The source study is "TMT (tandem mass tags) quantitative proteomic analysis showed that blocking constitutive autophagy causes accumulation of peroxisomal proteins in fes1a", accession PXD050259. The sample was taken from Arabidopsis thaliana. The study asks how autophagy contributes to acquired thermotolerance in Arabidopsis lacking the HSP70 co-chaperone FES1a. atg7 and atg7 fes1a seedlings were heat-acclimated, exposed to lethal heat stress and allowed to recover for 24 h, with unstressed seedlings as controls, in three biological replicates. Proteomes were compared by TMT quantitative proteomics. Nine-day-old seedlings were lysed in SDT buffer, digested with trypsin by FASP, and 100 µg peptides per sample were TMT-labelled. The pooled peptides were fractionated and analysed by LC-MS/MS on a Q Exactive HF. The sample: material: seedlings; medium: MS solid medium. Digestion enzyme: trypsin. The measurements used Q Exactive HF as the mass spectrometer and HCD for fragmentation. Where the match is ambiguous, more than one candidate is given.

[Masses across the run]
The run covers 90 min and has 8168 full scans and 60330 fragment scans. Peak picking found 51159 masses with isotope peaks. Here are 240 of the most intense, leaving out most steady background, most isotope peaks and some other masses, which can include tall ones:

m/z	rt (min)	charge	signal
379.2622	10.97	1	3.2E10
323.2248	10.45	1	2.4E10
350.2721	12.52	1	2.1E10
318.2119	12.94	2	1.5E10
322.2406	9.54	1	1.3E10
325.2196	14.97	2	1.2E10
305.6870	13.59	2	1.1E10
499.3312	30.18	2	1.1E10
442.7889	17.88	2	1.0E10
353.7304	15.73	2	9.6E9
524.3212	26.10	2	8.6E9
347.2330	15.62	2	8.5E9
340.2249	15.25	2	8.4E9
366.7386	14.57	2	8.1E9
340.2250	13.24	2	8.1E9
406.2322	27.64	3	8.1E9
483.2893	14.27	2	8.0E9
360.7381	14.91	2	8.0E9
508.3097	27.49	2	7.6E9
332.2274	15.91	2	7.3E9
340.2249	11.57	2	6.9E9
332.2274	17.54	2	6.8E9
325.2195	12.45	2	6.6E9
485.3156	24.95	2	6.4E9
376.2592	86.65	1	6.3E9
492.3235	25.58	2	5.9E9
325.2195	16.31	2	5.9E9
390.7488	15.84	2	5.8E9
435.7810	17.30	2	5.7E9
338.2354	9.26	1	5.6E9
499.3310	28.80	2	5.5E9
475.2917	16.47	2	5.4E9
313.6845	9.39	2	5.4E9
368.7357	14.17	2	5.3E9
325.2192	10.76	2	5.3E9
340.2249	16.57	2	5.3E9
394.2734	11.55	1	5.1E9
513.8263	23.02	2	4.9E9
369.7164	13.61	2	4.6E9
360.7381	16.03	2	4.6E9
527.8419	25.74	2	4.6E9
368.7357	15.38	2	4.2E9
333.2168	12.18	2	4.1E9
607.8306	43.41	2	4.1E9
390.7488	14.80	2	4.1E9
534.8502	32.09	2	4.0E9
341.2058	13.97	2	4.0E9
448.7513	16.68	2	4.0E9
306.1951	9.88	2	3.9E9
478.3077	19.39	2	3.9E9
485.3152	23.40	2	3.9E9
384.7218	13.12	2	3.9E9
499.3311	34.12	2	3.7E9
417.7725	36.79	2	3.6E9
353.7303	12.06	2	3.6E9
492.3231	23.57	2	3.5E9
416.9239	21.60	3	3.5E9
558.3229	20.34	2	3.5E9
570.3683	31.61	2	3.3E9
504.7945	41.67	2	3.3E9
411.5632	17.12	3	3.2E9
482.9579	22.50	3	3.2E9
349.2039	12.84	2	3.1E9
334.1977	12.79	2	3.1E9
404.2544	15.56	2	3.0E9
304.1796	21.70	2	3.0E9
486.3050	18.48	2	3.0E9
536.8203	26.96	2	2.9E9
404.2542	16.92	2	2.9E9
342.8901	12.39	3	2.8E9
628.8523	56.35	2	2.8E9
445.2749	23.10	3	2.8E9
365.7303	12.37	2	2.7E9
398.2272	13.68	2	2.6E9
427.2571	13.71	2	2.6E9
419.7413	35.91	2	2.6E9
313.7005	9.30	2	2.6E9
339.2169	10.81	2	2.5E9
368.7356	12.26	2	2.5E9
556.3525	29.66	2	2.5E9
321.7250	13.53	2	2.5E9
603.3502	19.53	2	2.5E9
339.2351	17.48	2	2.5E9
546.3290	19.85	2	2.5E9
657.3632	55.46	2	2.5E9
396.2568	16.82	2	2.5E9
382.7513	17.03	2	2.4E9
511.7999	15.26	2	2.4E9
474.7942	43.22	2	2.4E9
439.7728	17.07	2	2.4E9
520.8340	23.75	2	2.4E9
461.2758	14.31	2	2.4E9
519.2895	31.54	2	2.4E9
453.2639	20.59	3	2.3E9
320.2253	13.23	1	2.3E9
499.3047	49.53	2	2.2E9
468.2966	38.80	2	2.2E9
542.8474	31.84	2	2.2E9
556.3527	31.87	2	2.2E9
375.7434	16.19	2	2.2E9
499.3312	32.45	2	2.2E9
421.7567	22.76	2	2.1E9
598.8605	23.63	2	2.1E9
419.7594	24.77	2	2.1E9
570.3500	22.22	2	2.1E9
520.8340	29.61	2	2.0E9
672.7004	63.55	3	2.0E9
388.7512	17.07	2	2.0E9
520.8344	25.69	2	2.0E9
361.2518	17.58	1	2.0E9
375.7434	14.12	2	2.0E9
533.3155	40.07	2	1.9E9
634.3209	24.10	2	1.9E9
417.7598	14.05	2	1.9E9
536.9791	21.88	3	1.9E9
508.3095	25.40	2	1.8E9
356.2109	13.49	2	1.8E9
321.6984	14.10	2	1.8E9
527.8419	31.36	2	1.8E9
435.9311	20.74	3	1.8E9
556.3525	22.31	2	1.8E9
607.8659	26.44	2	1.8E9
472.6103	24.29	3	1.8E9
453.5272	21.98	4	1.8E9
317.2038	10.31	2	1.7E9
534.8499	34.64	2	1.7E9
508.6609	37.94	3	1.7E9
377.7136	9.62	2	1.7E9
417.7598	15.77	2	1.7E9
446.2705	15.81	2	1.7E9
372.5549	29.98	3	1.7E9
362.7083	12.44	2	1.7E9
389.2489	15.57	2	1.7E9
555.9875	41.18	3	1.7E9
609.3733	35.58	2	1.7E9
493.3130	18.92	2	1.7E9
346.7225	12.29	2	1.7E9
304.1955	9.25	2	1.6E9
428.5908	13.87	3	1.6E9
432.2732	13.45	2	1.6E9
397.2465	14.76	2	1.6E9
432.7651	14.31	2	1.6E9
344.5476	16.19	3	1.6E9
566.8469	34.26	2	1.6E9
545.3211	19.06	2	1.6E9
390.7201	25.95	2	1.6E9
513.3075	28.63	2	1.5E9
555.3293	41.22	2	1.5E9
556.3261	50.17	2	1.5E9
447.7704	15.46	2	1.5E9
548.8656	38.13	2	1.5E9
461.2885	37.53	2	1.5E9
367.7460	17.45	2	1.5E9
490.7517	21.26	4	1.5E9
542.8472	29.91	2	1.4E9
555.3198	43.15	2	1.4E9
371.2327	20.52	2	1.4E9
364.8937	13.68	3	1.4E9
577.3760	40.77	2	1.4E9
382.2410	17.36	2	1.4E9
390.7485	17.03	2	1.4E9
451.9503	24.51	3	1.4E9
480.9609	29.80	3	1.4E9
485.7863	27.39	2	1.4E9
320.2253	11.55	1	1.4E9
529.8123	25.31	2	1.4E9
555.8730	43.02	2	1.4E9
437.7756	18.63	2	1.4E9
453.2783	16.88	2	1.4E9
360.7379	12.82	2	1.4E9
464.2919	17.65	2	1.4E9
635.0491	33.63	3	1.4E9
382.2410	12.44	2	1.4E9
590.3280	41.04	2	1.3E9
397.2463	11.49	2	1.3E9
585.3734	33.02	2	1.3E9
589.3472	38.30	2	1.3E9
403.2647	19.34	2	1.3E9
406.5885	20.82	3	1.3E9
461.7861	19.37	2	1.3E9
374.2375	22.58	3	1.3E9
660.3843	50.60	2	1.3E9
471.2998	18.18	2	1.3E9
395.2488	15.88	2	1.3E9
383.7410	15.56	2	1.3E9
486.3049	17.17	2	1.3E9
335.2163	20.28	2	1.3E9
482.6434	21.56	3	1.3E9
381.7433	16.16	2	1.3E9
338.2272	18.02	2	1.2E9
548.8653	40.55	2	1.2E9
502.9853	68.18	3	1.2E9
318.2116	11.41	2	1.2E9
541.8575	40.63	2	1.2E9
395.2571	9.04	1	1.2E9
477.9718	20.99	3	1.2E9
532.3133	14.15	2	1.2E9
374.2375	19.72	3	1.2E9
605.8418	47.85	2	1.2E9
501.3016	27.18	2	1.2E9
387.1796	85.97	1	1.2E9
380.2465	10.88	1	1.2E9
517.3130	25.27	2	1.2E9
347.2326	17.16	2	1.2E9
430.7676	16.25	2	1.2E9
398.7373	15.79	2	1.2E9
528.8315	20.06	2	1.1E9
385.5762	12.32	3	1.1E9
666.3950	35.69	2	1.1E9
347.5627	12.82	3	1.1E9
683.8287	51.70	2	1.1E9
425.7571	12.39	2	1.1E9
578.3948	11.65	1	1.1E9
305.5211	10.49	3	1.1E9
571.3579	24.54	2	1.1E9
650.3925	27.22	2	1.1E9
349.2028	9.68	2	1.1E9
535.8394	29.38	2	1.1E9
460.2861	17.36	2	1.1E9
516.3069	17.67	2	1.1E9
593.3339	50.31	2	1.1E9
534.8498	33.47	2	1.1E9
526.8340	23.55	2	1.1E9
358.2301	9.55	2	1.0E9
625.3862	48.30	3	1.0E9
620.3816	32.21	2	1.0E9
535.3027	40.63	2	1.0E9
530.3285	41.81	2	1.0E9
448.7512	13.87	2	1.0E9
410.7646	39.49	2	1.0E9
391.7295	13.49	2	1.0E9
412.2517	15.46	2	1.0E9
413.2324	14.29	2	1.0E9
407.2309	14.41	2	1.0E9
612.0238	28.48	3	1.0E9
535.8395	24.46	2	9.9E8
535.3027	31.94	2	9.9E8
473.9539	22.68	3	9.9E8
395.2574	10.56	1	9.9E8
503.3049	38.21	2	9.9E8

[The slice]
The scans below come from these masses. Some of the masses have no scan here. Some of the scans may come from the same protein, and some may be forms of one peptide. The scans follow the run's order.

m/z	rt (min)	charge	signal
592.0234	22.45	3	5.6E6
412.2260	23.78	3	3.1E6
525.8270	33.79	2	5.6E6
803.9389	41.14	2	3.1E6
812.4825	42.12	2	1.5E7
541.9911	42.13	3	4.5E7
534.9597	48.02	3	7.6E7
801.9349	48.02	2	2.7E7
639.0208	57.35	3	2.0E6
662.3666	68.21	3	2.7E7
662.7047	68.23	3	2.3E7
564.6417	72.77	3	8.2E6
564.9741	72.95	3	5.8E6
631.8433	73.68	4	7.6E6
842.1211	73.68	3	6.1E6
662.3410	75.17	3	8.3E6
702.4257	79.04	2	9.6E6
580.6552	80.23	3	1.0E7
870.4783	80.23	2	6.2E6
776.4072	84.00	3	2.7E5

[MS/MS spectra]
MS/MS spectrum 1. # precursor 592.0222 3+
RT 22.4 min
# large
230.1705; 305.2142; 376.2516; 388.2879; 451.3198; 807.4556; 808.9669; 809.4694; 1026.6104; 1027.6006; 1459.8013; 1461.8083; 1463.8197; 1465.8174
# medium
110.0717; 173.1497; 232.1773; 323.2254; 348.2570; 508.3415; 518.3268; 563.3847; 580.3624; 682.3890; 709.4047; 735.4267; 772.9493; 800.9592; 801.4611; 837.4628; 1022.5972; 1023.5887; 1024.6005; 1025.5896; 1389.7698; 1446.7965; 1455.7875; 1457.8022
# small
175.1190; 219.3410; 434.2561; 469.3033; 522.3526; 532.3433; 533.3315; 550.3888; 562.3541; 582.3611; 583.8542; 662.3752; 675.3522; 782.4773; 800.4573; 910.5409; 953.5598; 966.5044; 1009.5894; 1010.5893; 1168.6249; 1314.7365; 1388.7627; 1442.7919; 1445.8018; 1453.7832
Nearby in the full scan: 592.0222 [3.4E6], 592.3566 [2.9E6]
Annotation: 305.2142 whole tag, 348.2570 a1, 376.2516 b1, 451.3198 y1, 469.3033 b3^2, 533.3315 b4^2, 562.3541 y2-H2O, 580.3624 y2, 662.3752 b6^2, 709.4047 y3, 837.4628 y4, 966.5044 y5
First choice: [TMTpro]-AK[TMTpro]EQEEK[TMTpro] 0.99
From: Clathrin heavy chain 2 (CHC2, Q0WLB5) (or a close relative)

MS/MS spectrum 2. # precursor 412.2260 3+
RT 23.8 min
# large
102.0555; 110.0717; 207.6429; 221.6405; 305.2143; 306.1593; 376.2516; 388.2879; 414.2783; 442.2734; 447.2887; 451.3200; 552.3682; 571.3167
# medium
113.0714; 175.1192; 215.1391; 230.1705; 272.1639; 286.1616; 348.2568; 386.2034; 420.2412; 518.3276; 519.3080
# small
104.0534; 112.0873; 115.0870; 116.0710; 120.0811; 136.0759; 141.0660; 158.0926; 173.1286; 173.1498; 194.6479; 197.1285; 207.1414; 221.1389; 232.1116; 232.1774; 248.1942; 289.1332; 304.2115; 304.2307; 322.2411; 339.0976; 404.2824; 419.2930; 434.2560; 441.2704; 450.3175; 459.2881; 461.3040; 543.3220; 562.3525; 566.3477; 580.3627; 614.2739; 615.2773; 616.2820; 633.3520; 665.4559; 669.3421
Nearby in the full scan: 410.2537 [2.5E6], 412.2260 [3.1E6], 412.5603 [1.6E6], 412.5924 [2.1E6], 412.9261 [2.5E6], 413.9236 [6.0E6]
Annotation: 102.0555 imm E, 104.0534 imm M, 110.0717 imm H, 112.0873 imm R-NH3, 158.0926 y1-NH3, 175.1192 y1, 221.6405 b1^2, 286.1616 b2^2, 305.2143 whole tag, 414.2783 a1, 442.2734 b1, 543.3220 a2, 571.3167 b2
First choice: [TMTpro]-HELVEM[Oxidation]R picked at isotope +1 0.70
From: Clathrin heavy chain 2 (CHC2, Q0WLB5) (or a close relative), if the peptide is right

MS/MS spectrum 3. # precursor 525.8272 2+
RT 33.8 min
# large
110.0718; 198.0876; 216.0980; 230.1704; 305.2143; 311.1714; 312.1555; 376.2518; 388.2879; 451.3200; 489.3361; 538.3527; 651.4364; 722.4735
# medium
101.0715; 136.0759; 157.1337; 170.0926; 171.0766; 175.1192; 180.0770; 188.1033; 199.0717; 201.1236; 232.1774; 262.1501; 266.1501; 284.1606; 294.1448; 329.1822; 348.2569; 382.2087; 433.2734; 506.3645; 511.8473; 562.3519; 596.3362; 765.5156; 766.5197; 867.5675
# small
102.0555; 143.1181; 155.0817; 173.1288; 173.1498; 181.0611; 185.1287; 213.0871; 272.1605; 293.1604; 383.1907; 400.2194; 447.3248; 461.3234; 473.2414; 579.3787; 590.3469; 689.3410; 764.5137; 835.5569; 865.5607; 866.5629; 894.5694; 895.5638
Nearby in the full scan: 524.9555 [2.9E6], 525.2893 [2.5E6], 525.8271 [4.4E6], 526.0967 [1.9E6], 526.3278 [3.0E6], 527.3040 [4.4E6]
Annotation: 101.0715 a1, 188.1033 a2, 198.0876 b2-H2O, 199.0717 b2-NH3, 216.0980 b2, 272.1605 SIA internal, 305.2143 whole tag, 311.1714 b3-H2O, 312.1555 b3-NH3, 329.1822 b3, 382.2087 b4-H2O, 383.1907 b4-NH3, 400.2194 b4, 451.3200 y1, 538.3527 y2, 651.4364 y3, 722.4735 y4, 835.5569 y5
First choice: QSIALSK[TMTpro] 0.99
From: Clathrin heavy chain 2 (CHC2, Q0WLB5) (or a close relative)

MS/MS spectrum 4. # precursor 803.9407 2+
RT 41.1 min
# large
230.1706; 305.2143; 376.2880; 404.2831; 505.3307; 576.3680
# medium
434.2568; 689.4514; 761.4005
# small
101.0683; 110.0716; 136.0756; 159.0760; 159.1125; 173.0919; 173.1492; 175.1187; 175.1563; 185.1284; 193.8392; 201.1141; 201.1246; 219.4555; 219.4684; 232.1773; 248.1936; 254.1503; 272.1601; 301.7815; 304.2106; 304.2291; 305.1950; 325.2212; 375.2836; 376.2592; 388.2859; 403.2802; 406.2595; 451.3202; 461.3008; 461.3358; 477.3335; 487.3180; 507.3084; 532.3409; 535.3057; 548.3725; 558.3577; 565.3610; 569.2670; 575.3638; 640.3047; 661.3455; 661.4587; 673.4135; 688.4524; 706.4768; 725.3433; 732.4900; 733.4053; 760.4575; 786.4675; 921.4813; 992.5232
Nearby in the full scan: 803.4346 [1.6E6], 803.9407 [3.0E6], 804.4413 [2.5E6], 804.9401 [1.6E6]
Annotation: no assignments
First choice: not identified

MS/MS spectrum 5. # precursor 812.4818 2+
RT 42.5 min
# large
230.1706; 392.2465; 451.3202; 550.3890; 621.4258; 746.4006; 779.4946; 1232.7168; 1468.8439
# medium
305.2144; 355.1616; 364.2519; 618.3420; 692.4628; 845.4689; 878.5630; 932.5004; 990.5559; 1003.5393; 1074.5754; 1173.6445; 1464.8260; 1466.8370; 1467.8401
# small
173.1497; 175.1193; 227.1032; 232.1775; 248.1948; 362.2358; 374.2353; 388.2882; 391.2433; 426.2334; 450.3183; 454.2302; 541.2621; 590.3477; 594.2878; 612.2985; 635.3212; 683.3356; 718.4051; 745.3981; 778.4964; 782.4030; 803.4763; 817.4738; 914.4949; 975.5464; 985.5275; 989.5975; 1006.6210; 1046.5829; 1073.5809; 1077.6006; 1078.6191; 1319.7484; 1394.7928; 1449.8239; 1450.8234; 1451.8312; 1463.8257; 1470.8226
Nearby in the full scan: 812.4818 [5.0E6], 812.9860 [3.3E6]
Annotation: 227.1032 PE internal, 305.2144 whole tag, 355.1616 PEQ internal, 364.2519 a1, 392.2465 b1, 451.3202 y1, 454.2302 PEQV internal, 541.2621 PEQVS internal, 550.3890 y2, 590.3477 a3, 612.2985 PEQVSA internal, 618.3420 b3, 621.4258 y3, 692.4628 y4, 718.4051 a4, 746.4006 b4, 779.4946 y5, 803.4763 precursor-H2O^2, 817.4738 a5, 845.4689 b5, 878.5630 y6, 914.4949 b6-H2O, 932.5004 b6, 975.5464 a7, 985.5275 b7-H2O, 989.5975 y7-NH3, 1003.5393 b7, 1006.6210 y7, 1046.5829 a8, 1074.5754 b8, 1173.6445 b9, 1232.7168 y9
First choice: [TMTpro]-SPEQVSAAVK[TMTpro] 0.99
From: Clathrin heavy chain 2 (CHC2, Q0WLB5) (or a close relative)

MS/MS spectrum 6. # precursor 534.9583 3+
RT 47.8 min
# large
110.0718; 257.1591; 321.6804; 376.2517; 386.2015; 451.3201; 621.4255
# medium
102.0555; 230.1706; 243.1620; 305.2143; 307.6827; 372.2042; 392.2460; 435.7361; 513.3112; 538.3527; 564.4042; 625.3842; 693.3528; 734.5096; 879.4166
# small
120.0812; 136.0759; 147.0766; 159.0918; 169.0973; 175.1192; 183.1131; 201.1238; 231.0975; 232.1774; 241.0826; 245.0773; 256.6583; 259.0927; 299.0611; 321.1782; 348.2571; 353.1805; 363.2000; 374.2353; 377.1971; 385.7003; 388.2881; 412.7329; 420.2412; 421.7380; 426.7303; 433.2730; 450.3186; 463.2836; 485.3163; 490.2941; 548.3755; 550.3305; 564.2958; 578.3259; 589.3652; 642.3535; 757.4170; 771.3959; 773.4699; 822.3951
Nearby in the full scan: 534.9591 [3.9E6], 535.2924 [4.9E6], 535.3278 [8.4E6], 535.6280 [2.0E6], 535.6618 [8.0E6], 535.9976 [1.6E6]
Annotation: 102.0555 imm E, 159.0918 imm W, 305.2143 whole tag, 392.2460 b1, 451.3201 y1, 538.3527 y2, 550.3305 a2, 578.3259 b2, 625.3842 y3, 693.3528 b3, 822.3951 b4, 879.4166 b5
First choice: [TMTpro]-SWDEGVSSK[TMTpro] 0.99
From: Peroxiredoxin-2F, mitochondrial (PRXIIF, Q9M7T0)
Likely also present: [TMTpro]-AHEEVLGLK[TMTpro], 3+, precursor 535.33. Ions: 513.3112 b2, 564.4042 y2, 621.4255 y3, 642.3535 b3, 734.5096 y4, 771.3959 b4

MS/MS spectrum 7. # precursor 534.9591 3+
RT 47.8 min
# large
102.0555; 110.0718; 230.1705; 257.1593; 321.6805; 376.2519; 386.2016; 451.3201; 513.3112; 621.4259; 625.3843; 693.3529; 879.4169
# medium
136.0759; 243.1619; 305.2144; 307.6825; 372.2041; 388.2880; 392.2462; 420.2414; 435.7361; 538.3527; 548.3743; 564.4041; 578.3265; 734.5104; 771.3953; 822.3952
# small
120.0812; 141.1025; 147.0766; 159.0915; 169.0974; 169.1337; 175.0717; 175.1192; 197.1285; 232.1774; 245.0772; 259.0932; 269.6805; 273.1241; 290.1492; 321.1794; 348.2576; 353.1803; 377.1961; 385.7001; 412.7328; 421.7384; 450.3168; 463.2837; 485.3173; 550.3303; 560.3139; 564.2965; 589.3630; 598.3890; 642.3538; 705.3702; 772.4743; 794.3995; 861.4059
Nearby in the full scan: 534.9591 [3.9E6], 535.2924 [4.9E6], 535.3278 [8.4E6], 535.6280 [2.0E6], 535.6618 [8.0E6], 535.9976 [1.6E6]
The same precursor as scan 6 and at about the same time. Recurring here: scan 6's b1, b2, b3, b4, b5, y1, y2 and y3.
Annotation: 102.0555 imm E, 159.0915 imm W, 269.6805 y2^2, 305.2144 whole tag, 392.2462 b1, 451.3201 y1, 538.3527 y2, 550.3303 a2, 560.3139 b2-H2O, 578.3265 b2, 625.3843 y3, 693.3529 b3, 794.3995 a4, 822.3952 b4, 861.4059 b5-H2O, 879.4169 b5
First choice: [TMTpro]-SWDEGVSSK[TMTpro] 0.99
From: Peroxiredoxin-2F, mitochondrial (PRXIIF, Q9M7T0)
Likely also present: [TMTpro]-AHEEVLGLK[TMTpro], 3+, precursor 535.33. Ions: 513.3112 b2, 564.4041 y2, 621.4259 y3, 642.3538 b3, 734.5104 y4, 771.3953 b4

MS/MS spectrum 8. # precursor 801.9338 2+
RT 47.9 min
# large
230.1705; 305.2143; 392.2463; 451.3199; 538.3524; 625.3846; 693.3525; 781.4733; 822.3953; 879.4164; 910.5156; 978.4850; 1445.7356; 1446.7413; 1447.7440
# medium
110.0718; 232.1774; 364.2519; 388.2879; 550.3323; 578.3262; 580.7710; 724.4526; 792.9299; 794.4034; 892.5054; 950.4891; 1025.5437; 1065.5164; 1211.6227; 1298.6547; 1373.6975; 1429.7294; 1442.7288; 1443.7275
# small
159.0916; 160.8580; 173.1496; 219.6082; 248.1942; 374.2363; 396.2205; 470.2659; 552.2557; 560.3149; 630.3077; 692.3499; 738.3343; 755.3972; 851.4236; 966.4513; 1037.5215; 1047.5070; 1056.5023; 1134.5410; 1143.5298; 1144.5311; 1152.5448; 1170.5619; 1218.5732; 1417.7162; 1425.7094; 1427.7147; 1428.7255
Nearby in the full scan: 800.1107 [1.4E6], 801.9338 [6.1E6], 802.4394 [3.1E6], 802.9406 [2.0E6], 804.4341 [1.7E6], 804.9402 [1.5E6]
The same neutral mass as scan 6, at another charge and at about the same time. The peaks in common include scan 6's b1, b2, b3, b4, b5, y1, y2 and y3.
Annotation: 159.0916 imm W, 305.2143 whole tag, 364.2519 a1, 392.2463 b1, 451.3199 y1, 538.3524 y2, 550.3323 a2, 560.3149 b2-H2O, 578.3262 b2, 625.3846 y3, 693.3525 b3, 724.4526 y4, 781.4733 y5, 792.9299 precursor-H2O^2, 794.4034 a4, 822.3953 b4, 851.4236 a5, 879.4164 b5, 892.5054 y6-H2O, 910.5156 y6, 950.4891 a6, 978.4850 b6, 1025.5437 y7, 1037.5215 a7, 1047.5070 b7-H2O, 1065.5164 b7, 1134.5410 b8-H2O, 1152.5448 b8, 1211.6227 y8
First choice: [TMTpro]-SWDEGVSSK[TMTpro] 0.99
From: Peroxiredoxin-2F, mitochondrial (PRXIIF, Q9M7T0)

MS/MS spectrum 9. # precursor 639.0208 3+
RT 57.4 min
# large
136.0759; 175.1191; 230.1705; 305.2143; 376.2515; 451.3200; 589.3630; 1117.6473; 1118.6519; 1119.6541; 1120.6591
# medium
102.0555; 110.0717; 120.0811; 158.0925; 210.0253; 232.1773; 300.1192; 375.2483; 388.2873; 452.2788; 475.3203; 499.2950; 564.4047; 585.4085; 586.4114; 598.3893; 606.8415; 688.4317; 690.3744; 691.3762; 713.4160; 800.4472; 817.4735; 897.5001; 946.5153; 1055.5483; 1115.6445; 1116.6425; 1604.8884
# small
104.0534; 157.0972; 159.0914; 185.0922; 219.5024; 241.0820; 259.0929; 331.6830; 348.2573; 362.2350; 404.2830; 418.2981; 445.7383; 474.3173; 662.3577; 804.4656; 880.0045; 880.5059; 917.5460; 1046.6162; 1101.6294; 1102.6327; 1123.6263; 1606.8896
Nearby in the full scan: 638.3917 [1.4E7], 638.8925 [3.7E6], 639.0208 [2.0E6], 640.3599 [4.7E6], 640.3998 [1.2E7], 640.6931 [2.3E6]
Annotation: 102.0555 imm E, 120.0811 imm F, 300.1192 PSD internal, 305.2143 whole tag, 348.2573 a1, 376.2515 b1, 451.3200 y1, 475.3203 b2, 589.3630 b3, 598.3893 y2, 688.4317 b4, 713.4160 y3, 800.4472 y4, 817.4735 b5, 897.5001 y5, 946.5153 b6
First choice: [TMTpro]-AVNVEEAPSDFK[TMTpro] picked at isotope +1 0.99
From: Peroxiredoxin-2F, mitochondrial (PRXIIF, Q9M7T0)

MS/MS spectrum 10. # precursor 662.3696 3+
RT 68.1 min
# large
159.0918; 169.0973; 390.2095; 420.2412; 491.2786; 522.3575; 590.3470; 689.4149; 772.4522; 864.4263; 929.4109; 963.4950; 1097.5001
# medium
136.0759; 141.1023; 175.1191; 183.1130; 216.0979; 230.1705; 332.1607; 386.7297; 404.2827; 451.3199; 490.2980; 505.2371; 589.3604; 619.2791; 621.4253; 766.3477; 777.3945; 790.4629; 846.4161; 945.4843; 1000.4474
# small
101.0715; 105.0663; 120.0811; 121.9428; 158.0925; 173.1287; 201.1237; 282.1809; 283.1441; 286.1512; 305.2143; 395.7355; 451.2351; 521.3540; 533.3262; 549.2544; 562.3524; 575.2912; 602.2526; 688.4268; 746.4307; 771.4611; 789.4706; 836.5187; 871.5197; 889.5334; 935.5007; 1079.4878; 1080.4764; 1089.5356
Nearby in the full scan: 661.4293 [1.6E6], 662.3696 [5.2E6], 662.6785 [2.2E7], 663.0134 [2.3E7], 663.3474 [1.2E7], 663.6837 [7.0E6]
Annotation: 101.0715 imm Q, 159.0918 imm W, 305.2143 whole tag, 404.2827 b1, 451.3199 y1, 522.3575 y2, 533.3262 b2, 621.4253 y3, 777.3945 b4, 836.5187 y5, 846.4161 b5-H2O, 864.4263 b5, 935.5007 a6, 945.4843 b6-H2O, 963.4950 b6
First choice: [TMTpro]-VEEDSVWSQVAK[TMTpro] 0.99
From: Clathrin heavy chain 2 (CHC2, Q0WLB5)

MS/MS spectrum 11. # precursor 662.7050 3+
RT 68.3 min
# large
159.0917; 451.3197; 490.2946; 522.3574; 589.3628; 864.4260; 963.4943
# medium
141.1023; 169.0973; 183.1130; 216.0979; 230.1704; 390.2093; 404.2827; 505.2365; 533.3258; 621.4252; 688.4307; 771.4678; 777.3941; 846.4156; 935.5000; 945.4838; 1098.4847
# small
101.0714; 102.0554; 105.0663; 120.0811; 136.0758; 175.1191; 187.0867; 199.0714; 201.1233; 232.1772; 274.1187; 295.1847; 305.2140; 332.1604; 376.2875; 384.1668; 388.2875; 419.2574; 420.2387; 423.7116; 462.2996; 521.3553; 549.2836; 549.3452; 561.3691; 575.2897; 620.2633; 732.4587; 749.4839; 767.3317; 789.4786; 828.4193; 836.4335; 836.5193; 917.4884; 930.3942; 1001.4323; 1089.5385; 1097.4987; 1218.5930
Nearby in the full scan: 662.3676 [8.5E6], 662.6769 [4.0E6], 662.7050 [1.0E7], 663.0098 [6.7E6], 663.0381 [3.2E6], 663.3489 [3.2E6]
Annotation: 101.0714 imm Q, 102.0554 imm E, 159.0917 imm W, 216.0979 SQ internal, 274.1187 WS internal, 305.2140 whole tag, 376.2875 a1, 404.2827 b1, 451.3197 y1, 522.3574 y2, 533.3258 b2, 621.4252 y3, 732.4587 y4-NH3, 749.4839 y4, 777.3941 b4, 836.4335 a5, 836.5193 y5, 846.4156 b5-H2O, 864.4260 b5, 935.5000 a6, 945.4838 b6-H2O, 963.4943 b6, 1218.5930 b8-H2O
First choice: [TMTpro]-VEEDSVWSQVAK[TMTpro] picked at isotope +1 0.99
From: Clathrin heavy chain 2 (CHC2, Q0WLB5)

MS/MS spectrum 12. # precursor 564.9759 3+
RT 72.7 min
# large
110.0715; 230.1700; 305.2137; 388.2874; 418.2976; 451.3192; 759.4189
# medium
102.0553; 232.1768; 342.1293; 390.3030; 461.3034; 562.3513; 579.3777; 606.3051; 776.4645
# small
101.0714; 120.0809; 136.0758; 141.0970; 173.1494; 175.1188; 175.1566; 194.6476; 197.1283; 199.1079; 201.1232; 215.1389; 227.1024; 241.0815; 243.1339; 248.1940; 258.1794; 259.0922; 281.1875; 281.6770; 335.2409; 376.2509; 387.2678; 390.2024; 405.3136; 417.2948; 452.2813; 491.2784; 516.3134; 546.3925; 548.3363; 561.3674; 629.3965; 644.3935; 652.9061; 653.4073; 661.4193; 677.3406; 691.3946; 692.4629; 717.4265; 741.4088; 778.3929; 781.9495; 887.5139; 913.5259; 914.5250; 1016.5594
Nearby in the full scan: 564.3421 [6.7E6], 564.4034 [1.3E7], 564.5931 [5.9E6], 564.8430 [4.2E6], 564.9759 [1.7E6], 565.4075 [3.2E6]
Annotation: 102.0553 imm E, 110.0715 imm H, 120.0809 imm F, 175.1188 y1, 305.2137 whole tag, 376.2509 b1, 387.2678 y3, 491.2784 b2, 516.3134 y4, 606.3051 b3, 629.3965 y5, 677.3406 b4, 776.4645 y6, 778.3929 b5, 913.5259 y7, 914.5250 y7+i
First choice: [TMTpro]-ADDATHFLEVIR picked at isotope +2 0.90
From: Clathrin heavy chain 2 (CHC2, Q0WLB5)

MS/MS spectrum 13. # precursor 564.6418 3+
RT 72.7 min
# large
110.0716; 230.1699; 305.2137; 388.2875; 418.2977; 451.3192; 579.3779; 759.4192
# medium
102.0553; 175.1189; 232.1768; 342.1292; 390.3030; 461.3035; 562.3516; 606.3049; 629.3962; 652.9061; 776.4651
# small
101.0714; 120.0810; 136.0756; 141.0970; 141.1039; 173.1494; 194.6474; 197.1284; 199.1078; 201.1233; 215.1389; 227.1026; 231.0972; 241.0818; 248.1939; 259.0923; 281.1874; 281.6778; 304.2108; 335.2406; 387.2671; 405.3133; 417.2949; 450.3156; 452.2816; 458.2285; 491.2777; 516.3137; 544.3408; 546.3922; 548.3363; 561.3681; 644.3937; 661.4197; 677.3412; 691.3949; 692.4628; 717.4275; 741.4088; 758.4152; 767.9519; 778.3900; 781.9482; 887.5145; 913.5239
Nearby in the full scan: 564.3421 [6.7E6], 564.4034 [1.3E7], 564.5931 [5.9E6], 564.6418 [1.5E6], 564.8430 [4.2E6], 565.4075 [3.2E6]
Annotation: 102.0553 imm E, 110.0716 imm H, 120.0810 imm F, 175.1189 y1, 305.2137 whole tag, 387.2671 y3, 458.2285 b6^2, 491.2777 b2, 516.3137 y4, 606.3049 b3, 629.3962 y5, 677.3412 b4, 776.4651 y6, 778.3900 b5, 913.5239 y7
First choice: [TMTpro]-ADDATHFLEVIR picked at isotope +1 0.90
From: Clathrin heavy chain 2 (CHC2, Q0WLB5)

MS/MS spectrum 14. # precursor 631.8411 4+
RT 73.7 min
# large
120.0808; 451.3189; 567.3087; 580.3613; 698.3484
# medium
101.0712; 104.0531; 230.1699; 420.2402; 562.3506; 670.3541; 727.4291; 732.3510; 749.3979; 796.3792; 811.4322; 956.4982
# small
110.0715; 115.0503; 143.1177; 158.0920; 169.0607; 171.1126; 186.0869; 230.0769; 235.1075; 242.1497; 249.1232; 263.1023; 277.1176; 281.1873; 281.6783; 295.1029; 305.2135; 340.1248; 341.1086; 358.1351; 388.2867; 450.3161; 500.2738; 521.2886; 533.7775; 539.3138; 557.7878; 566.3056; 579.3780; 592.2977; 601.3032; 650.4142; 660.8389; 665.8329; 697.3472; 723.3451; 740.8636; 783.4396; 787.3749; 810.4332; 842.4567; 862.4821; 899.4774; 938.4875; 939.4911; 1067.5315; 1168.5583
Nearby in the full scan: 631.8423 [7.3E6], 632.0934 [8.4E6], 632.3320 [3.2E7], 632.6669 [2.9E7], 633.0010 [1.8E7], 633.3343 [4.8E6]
Annotation: 101.0712 imm Q, 110.0715 imm H, 120.0808 imm F, 242.1497 GLA internal, 281.6783 y2-NH3^2, 305.2135 whole tag, 340.1248 HDS internal, 451.3189 y1, 500.2738 b6^2, 521.2886 b2, 557.7878 b7^2, 562.3506 y2-NH3, 579.3780 y2, 592.2977 b8-H2O^2, 601.3032 b8^2, 650.4142 y3, 665.8329 b9-H2O^2, 723.3451 b10-H2O^2, 732.3510 b10^2, 749.3979 b4, 787.3749 b11-H2O^2, 796.3792 b11^2, 862.4821 b5
First choice: [TMTpro]-ESIDLHDSFDQIGLAQK[TMTpro] 0.99
From: Clathrin heavy chain 2 (CHC2, Q0WLB5) (or a close relative)

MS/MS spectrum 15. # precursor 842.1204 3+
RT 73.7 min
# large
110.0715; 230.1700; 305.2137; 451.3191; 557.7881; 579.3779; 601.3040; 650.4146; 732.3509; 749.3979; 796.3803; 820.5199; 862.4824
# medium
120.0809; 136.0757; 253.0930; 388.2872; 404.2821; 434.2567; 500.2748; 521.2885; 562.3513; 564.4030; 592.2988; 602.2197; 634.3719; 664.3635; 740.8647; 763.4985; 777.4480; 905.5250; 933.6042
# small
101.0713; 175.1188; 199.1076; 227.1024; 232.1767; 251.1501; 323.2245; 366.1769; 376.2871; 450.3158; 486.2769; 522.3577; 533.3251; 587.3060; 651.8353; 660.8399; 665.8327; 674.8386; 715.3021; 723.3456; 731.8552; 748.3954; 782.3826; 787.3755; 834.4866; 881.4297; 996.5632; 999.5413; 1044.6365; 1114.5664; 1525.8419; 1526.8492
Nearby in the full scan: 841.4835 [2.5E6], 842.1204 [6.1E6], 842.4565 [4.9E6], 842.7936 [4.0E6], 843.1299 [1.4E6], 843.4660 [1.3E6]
Same neutral mass as scan 14, in a different charge state and at about the same time. The peaks in common include that scan's b6^2, b7^2, b8^2, b10^2, b11^2, y1, y2 and y3.
Annotation: 101.0713 imm Q, 110.0715 imm H, 120.0809 imm F, 251.1501 LH internal, 253.0930 HD internal, 305.2137 whole tag, 366.1769 DLH internal, 434.2567 b1, 451.3191 y1, 500.2748 b6^2, 521.2885 b2, 557.7881 b7^2, 562.3513 y2-NH3, 579.3779 y2, 592.2988 b8-H2O^2, 601.3040 b8^2, 634.3719 b3, 650.4146 y3, 665.8327 b9-H2O^2, 674.8386 b9^2, 723.3456 b10-H2O^2, 732.3509 b10^2, 749.3979 b4, 763.4985 y4, 787.3755 b11-H2O^2, 796.3803 b11^2, 820.5199 y5, 834.4866 a5, 862.4824 b5, 881.4297 b13^2, 933.6042 y6, 999.5413 b6, 1044.6365 y7-NH3, 1114.5664 b7
First choice: [TMTpro]-ESIDLHDSFDQIGLAQK[TMTpro] 0.99
From: Clathrin heavy chain 2 (CHC2, Q0WLB5) (or a close relative)

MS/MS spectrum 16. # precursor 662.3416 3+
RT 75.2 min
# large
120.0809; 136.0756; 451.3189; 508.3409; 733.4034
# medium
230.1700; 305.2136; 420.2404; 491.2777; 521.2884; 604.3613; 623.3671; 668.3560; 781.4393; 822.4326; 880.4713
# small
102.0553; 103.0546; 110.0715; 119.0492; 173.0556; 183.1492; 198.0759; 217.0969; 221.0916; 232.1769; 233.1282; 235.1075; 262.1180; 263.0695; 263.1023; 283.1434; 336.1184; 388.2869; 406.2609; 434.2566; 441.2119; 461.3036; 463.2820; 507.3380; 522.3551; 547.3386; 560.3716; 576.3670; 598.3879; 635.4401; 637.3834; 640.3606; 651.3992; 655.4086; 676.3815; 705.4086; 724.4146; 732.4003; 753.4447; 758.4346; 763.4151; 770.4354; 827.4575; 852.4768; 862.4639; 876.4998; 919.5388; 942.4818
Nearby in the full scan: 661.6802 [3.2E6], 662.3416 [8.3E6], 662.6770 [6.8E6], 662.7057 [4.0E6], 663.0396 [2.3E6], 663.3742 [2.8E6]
Annotation: 102.0553 imm E, 120.0809 imm F, 136.0756 imm Y, 173.0556 GD internal, 221.0916 YG internal, 235.1075 DF-CO internal, 263.1023 DF internal, 305.2136 whole tag, 336.1184 YGD internal, 420.2404 b1, 451.3189 y1, 463.2820 a2, 491.2777 b2, 508.3409 y2, 576.3670 a3, 604.3613 b3, 623.3671 y3, 705.4086 a4, 733.4034 b4, 770.4354 y4, 852.4768 a5, 862.4639 b5-H2O, 880.4713 b5, 942.4818 y6
First choice: [TMTpro]-DAIEFYGDFDGK[TMTpro] 0.99
From: Peroxiredoxin-2F, mitochondrial (PRXIIF, Q9M7T0)

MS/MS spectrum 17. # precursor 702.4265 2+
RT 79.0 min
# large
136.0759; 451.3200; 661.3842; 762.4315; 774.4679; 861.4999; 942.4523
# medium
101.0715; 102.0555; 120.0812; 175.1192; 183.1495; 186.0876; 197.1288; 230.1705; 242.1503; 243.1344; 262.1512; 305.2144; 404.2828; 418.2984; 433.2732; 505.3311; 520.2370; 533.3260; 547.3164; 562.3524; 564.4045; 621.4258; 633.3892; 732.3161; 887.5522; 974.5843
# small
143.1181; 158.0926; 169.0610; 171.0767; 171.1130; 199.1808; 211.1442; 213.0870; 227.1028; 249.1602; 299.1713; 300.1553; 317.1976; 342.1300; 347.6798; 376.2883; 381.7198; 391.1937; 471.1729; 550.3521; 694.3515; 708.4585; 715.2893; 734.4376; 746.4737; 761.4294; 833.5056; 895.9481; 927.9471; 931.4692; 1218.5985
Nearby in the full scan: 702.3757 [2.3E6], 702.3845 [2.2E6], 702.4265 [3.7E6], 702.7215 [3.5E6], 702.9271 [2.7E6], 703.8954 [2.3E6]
Annotation: 101.0715 imm Q, 102.0555 imm E, 242.1503 y2-H2O, 243.1344 y2-NH3, 299.1713 y3-H2O, 300.1553 y3-NH3, 305.2144 whole tag, 376.2883 a1, 404.2828 b1, 505.3311 b2, 562.3524 b3, 633.3892 b4, 734.4376 a5, 762.4315 b5, 833.5056 a6, 861.4999 b6, 974.5843 b7
First choice: [TMTpro]-VTGAEVILGQI 0.99
From: Peroxiredoxin-2F, mitochondrial (PRXIIF, Q9M7T0)
Likely also present: [TMTpro]-LDQLIYIPLPDEESR, 3+, precursor 702.39. Ions: 175.1192 y1, 262.1512 y2, 391.1937 y3, 520.2370 y4, 533.3260 b2, 661.3842 b3, 732.3161 y6, 774.4679 b4, 887.5522 b5, 942.4523 y8, 1218.5985 y10

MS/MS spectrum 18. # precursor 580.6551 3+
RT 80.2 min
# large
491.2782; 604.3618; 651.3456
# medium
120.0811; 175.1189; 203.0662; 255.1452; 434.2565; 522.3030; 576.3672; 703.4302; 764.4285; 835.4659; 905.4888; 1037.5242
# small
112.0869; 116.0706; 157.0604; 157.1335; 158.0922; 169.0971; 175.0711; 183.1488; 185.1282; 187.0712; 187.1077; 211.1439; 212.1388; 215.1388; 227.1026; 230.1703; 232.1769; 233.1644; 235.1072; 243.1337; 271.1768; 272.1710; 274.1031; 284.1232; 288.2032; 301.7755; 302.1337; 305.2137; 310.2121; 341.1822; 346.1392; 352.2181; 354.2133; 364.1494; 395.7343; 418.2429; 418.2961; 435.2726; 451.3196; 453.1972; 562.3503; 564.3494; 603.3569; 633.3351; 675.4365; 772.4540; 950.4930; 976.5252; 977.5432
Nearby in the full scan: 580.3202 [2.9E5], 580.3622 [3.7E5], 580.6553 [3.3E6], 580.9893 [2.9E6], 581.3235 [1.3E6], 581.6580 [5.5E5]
Annotation: 112.0869 imm R-NH3, 120.0811 imm F, 157.1335 AI-CO internal, 158.0922 y1-NH3, 169.0971 VS-H2O internal, 175.0711 SD-CO internal, 175.1189 y1, 185.1282 AI internal, 187.0712 DA internal, 187.1077 VS internal, 203.0662 SD internal, 215.1388 IE-CO internal, 235.1072 SF internal, 243.1337 IE internal, 271.1768 y2-NH3, 274.1031 SDA internal, 284.1232 VSD-H2O internal, 288.2032 y2, 302.1337 VSD internal, 305.2137 whole tag, 346.1392 ESF-H2O internal, 364.1494 ESF internal, 434.2565 b1, 435.2726 y3, 491.2782 b2, 522.3030 y4, 576.3672 a3, 604.3618 b3, 633.3351 y5-H2O, 651.3456 y5, 675.4365 a4, 703.4302 b4, 764.4285 y6, 772.4540 b5-H2O, 835.4659 y7, 905.4888 b6, 950.4930 y8, 976.5252 b7, 1037.5242 y9
First choice: [TMTpro]-EGLVSDAIESFIR 0.99
From: Clathrin heavy chain 2 (CHC2, Q0WLB5) (or a close relative)

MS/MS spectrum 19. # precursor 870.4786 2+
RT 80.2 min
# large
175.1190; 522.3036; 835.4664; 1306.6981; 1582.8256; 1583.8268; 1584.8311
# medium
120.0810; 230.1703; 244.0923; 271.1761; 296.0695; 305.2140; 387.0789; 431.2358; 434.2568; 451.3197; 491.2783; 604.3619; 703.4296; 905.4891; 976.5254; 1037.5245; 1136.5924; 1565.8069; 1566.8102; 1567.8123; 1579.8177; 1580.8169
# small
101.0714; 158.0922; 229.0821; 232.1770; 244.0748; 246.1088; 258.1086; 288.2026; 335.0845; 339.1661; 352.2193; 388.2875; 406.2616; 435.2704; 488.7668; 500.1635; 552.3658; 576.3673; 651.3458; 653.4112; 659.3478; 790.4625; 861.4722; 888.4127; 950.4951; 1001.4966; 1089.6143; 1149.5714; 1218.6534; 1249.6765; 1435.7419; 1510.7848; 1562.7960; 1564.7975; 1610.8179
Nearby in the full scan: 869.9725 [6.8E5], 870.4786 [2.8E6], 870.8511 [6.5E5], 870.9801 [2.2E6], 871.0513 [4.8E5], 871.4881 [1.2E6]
Same neutral mass as scan 18, in a different charge state and at about the same time. Recurring here: that scan's y1, y2, y3, y4, y5, y7, y8 and y9.
Annotation: 120.0810 imm F, 158.0922 y1-NH3, 175.1190 y1, 271.1761 y2-NH3, 288.2026 y2, 305.2140 whole tag, 406.2616 a1, 434.2568 b1, 435.2704 y3, 491.2783 b2, 522.3036 y4, 576.3673 a3, 604.3619 b3, 651.3458 y5, 703.4296 b4, 790.4625 b5, 835.4664 y7, 861.4722 precursor-H2O^2, 905.4891 b6, 950.4951 y8, 976.5254 b7, 1037.5245 y9, 1089.6143 b8, 1136.5924 y10, 1218.6534 b9, 1249.6765 y11, 1306.6981 y12
First choice: [TMTpro]-EGLVSDAIESFIR 0.99
From: Clathrin heavy chain 2 (CHC2, Q0WLB5) (or a close relative)

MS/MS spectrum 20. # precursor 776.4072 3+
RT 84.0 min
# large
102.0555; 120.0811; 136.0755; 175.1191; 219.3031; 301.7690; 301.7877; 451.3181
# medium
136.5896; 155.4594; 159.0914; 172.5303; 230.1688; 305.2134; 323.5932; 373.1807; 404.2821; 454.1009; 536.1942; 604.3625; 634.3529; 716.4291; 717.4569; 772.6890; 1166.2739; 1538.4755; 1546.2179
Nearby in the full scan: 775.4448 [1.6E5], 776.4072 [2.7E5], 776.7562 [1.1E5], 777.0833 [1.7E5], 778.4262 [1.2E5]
Annotation: no assignments
First choice: unknown

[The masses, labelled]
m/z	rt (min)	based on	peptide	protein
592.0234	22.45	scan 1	[TMTpro]-AK[TMTpro]EQEEK[TMTpro]	CHC2 (or a close relative)
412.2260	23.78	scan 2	[TMTpro]-HELVEM[Oxidation]R picked at isotope +1 (uncertain)	CHC2 (or a close relative), if the peptide is right
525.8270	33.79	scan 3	QSIALSK[TMTpro]	CHC2 (or a close relative)
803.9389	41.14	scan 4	unknown	-
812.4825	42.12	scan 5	[TMTpro]-SPEQVSAAVK[TMTpro]	CHC2 (or a close relative)
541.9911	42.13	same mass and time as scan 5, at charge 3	[TMTpro]-SPEQVSAAVK[TMTpro]	CHC2 (or a close relative)
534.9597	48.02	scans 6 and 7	[TMTpro]-SWDEGVSSK[TMTpro]	PRXIIF
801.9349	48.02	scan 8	[TMTpro]-SWDEGVSSK[TMTpro]	PRXIIF
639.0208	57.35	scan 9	[TMTpro]-AVNVEEAPSDFK[TMTpro] picked at isotope +1	PRXIIF
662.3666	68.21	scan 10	[TMTpro]-VEEDSVWSQVAK[TMTpro]	CHC2
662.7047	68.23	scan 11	[TMTpro]-VEEDSVWSQVAK[TMTpro] picked at isotope +1	CHC2
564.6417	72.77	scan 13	[TMTpro]-ADDATHFLEVIR picked at isotope +1	CHC2
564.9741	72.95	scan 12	[TMTpro]-ADDATHFLEVIR picked at isotope +2	CHC2
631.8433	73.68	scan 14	[TMTpro]-ESIDLHDSFDQIGLAQK[TMTpro]	CHC2 (or a close relative)
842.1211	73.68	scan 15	[TMTpro]-ESIDLHDSFDQIGLAQK[TMTpro]	CHC2 (or a close relative)
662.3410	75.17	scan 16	[TMTpro]-DAIEFYGDFDGK[TMTpro]	PRXIIF
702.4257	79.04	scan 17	[TMTpro]-VTGAEVILGQI	PRXIIF
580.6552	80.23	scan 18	[TMTpro]-EGLVSDAIESFIR	CHC2 (or a close relative)
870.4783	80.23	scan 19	[TMTpro]-EGLVSDAIESFIR	CHC2 (or a close relative)
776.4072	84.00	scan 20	unknown	-

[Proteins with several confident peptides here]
- Scans 1, 3, 5, 10, 11, 12, 13, 14, 15, 18 and 19: 7 peptides of Clathrin heavy chain 2 (CHC2, Q0WLB5). These scans cover residues 998-1007, 1116-1127, 1132-1156, 1496-1512, 1537-1543 and 1640-1646 of its 1703 residues. 5 of the peptides could also come from a close relative. Scan 2 may belong here too.
- Scans 6, 7, 8, 9, 16 and 17: 4 peptides of Peroxiredoxin-2F, mitochondrial (PRXIIF, Q9M7T0). These scans cover residues 53-61, 134-145 and 179-201 of its 201 residues.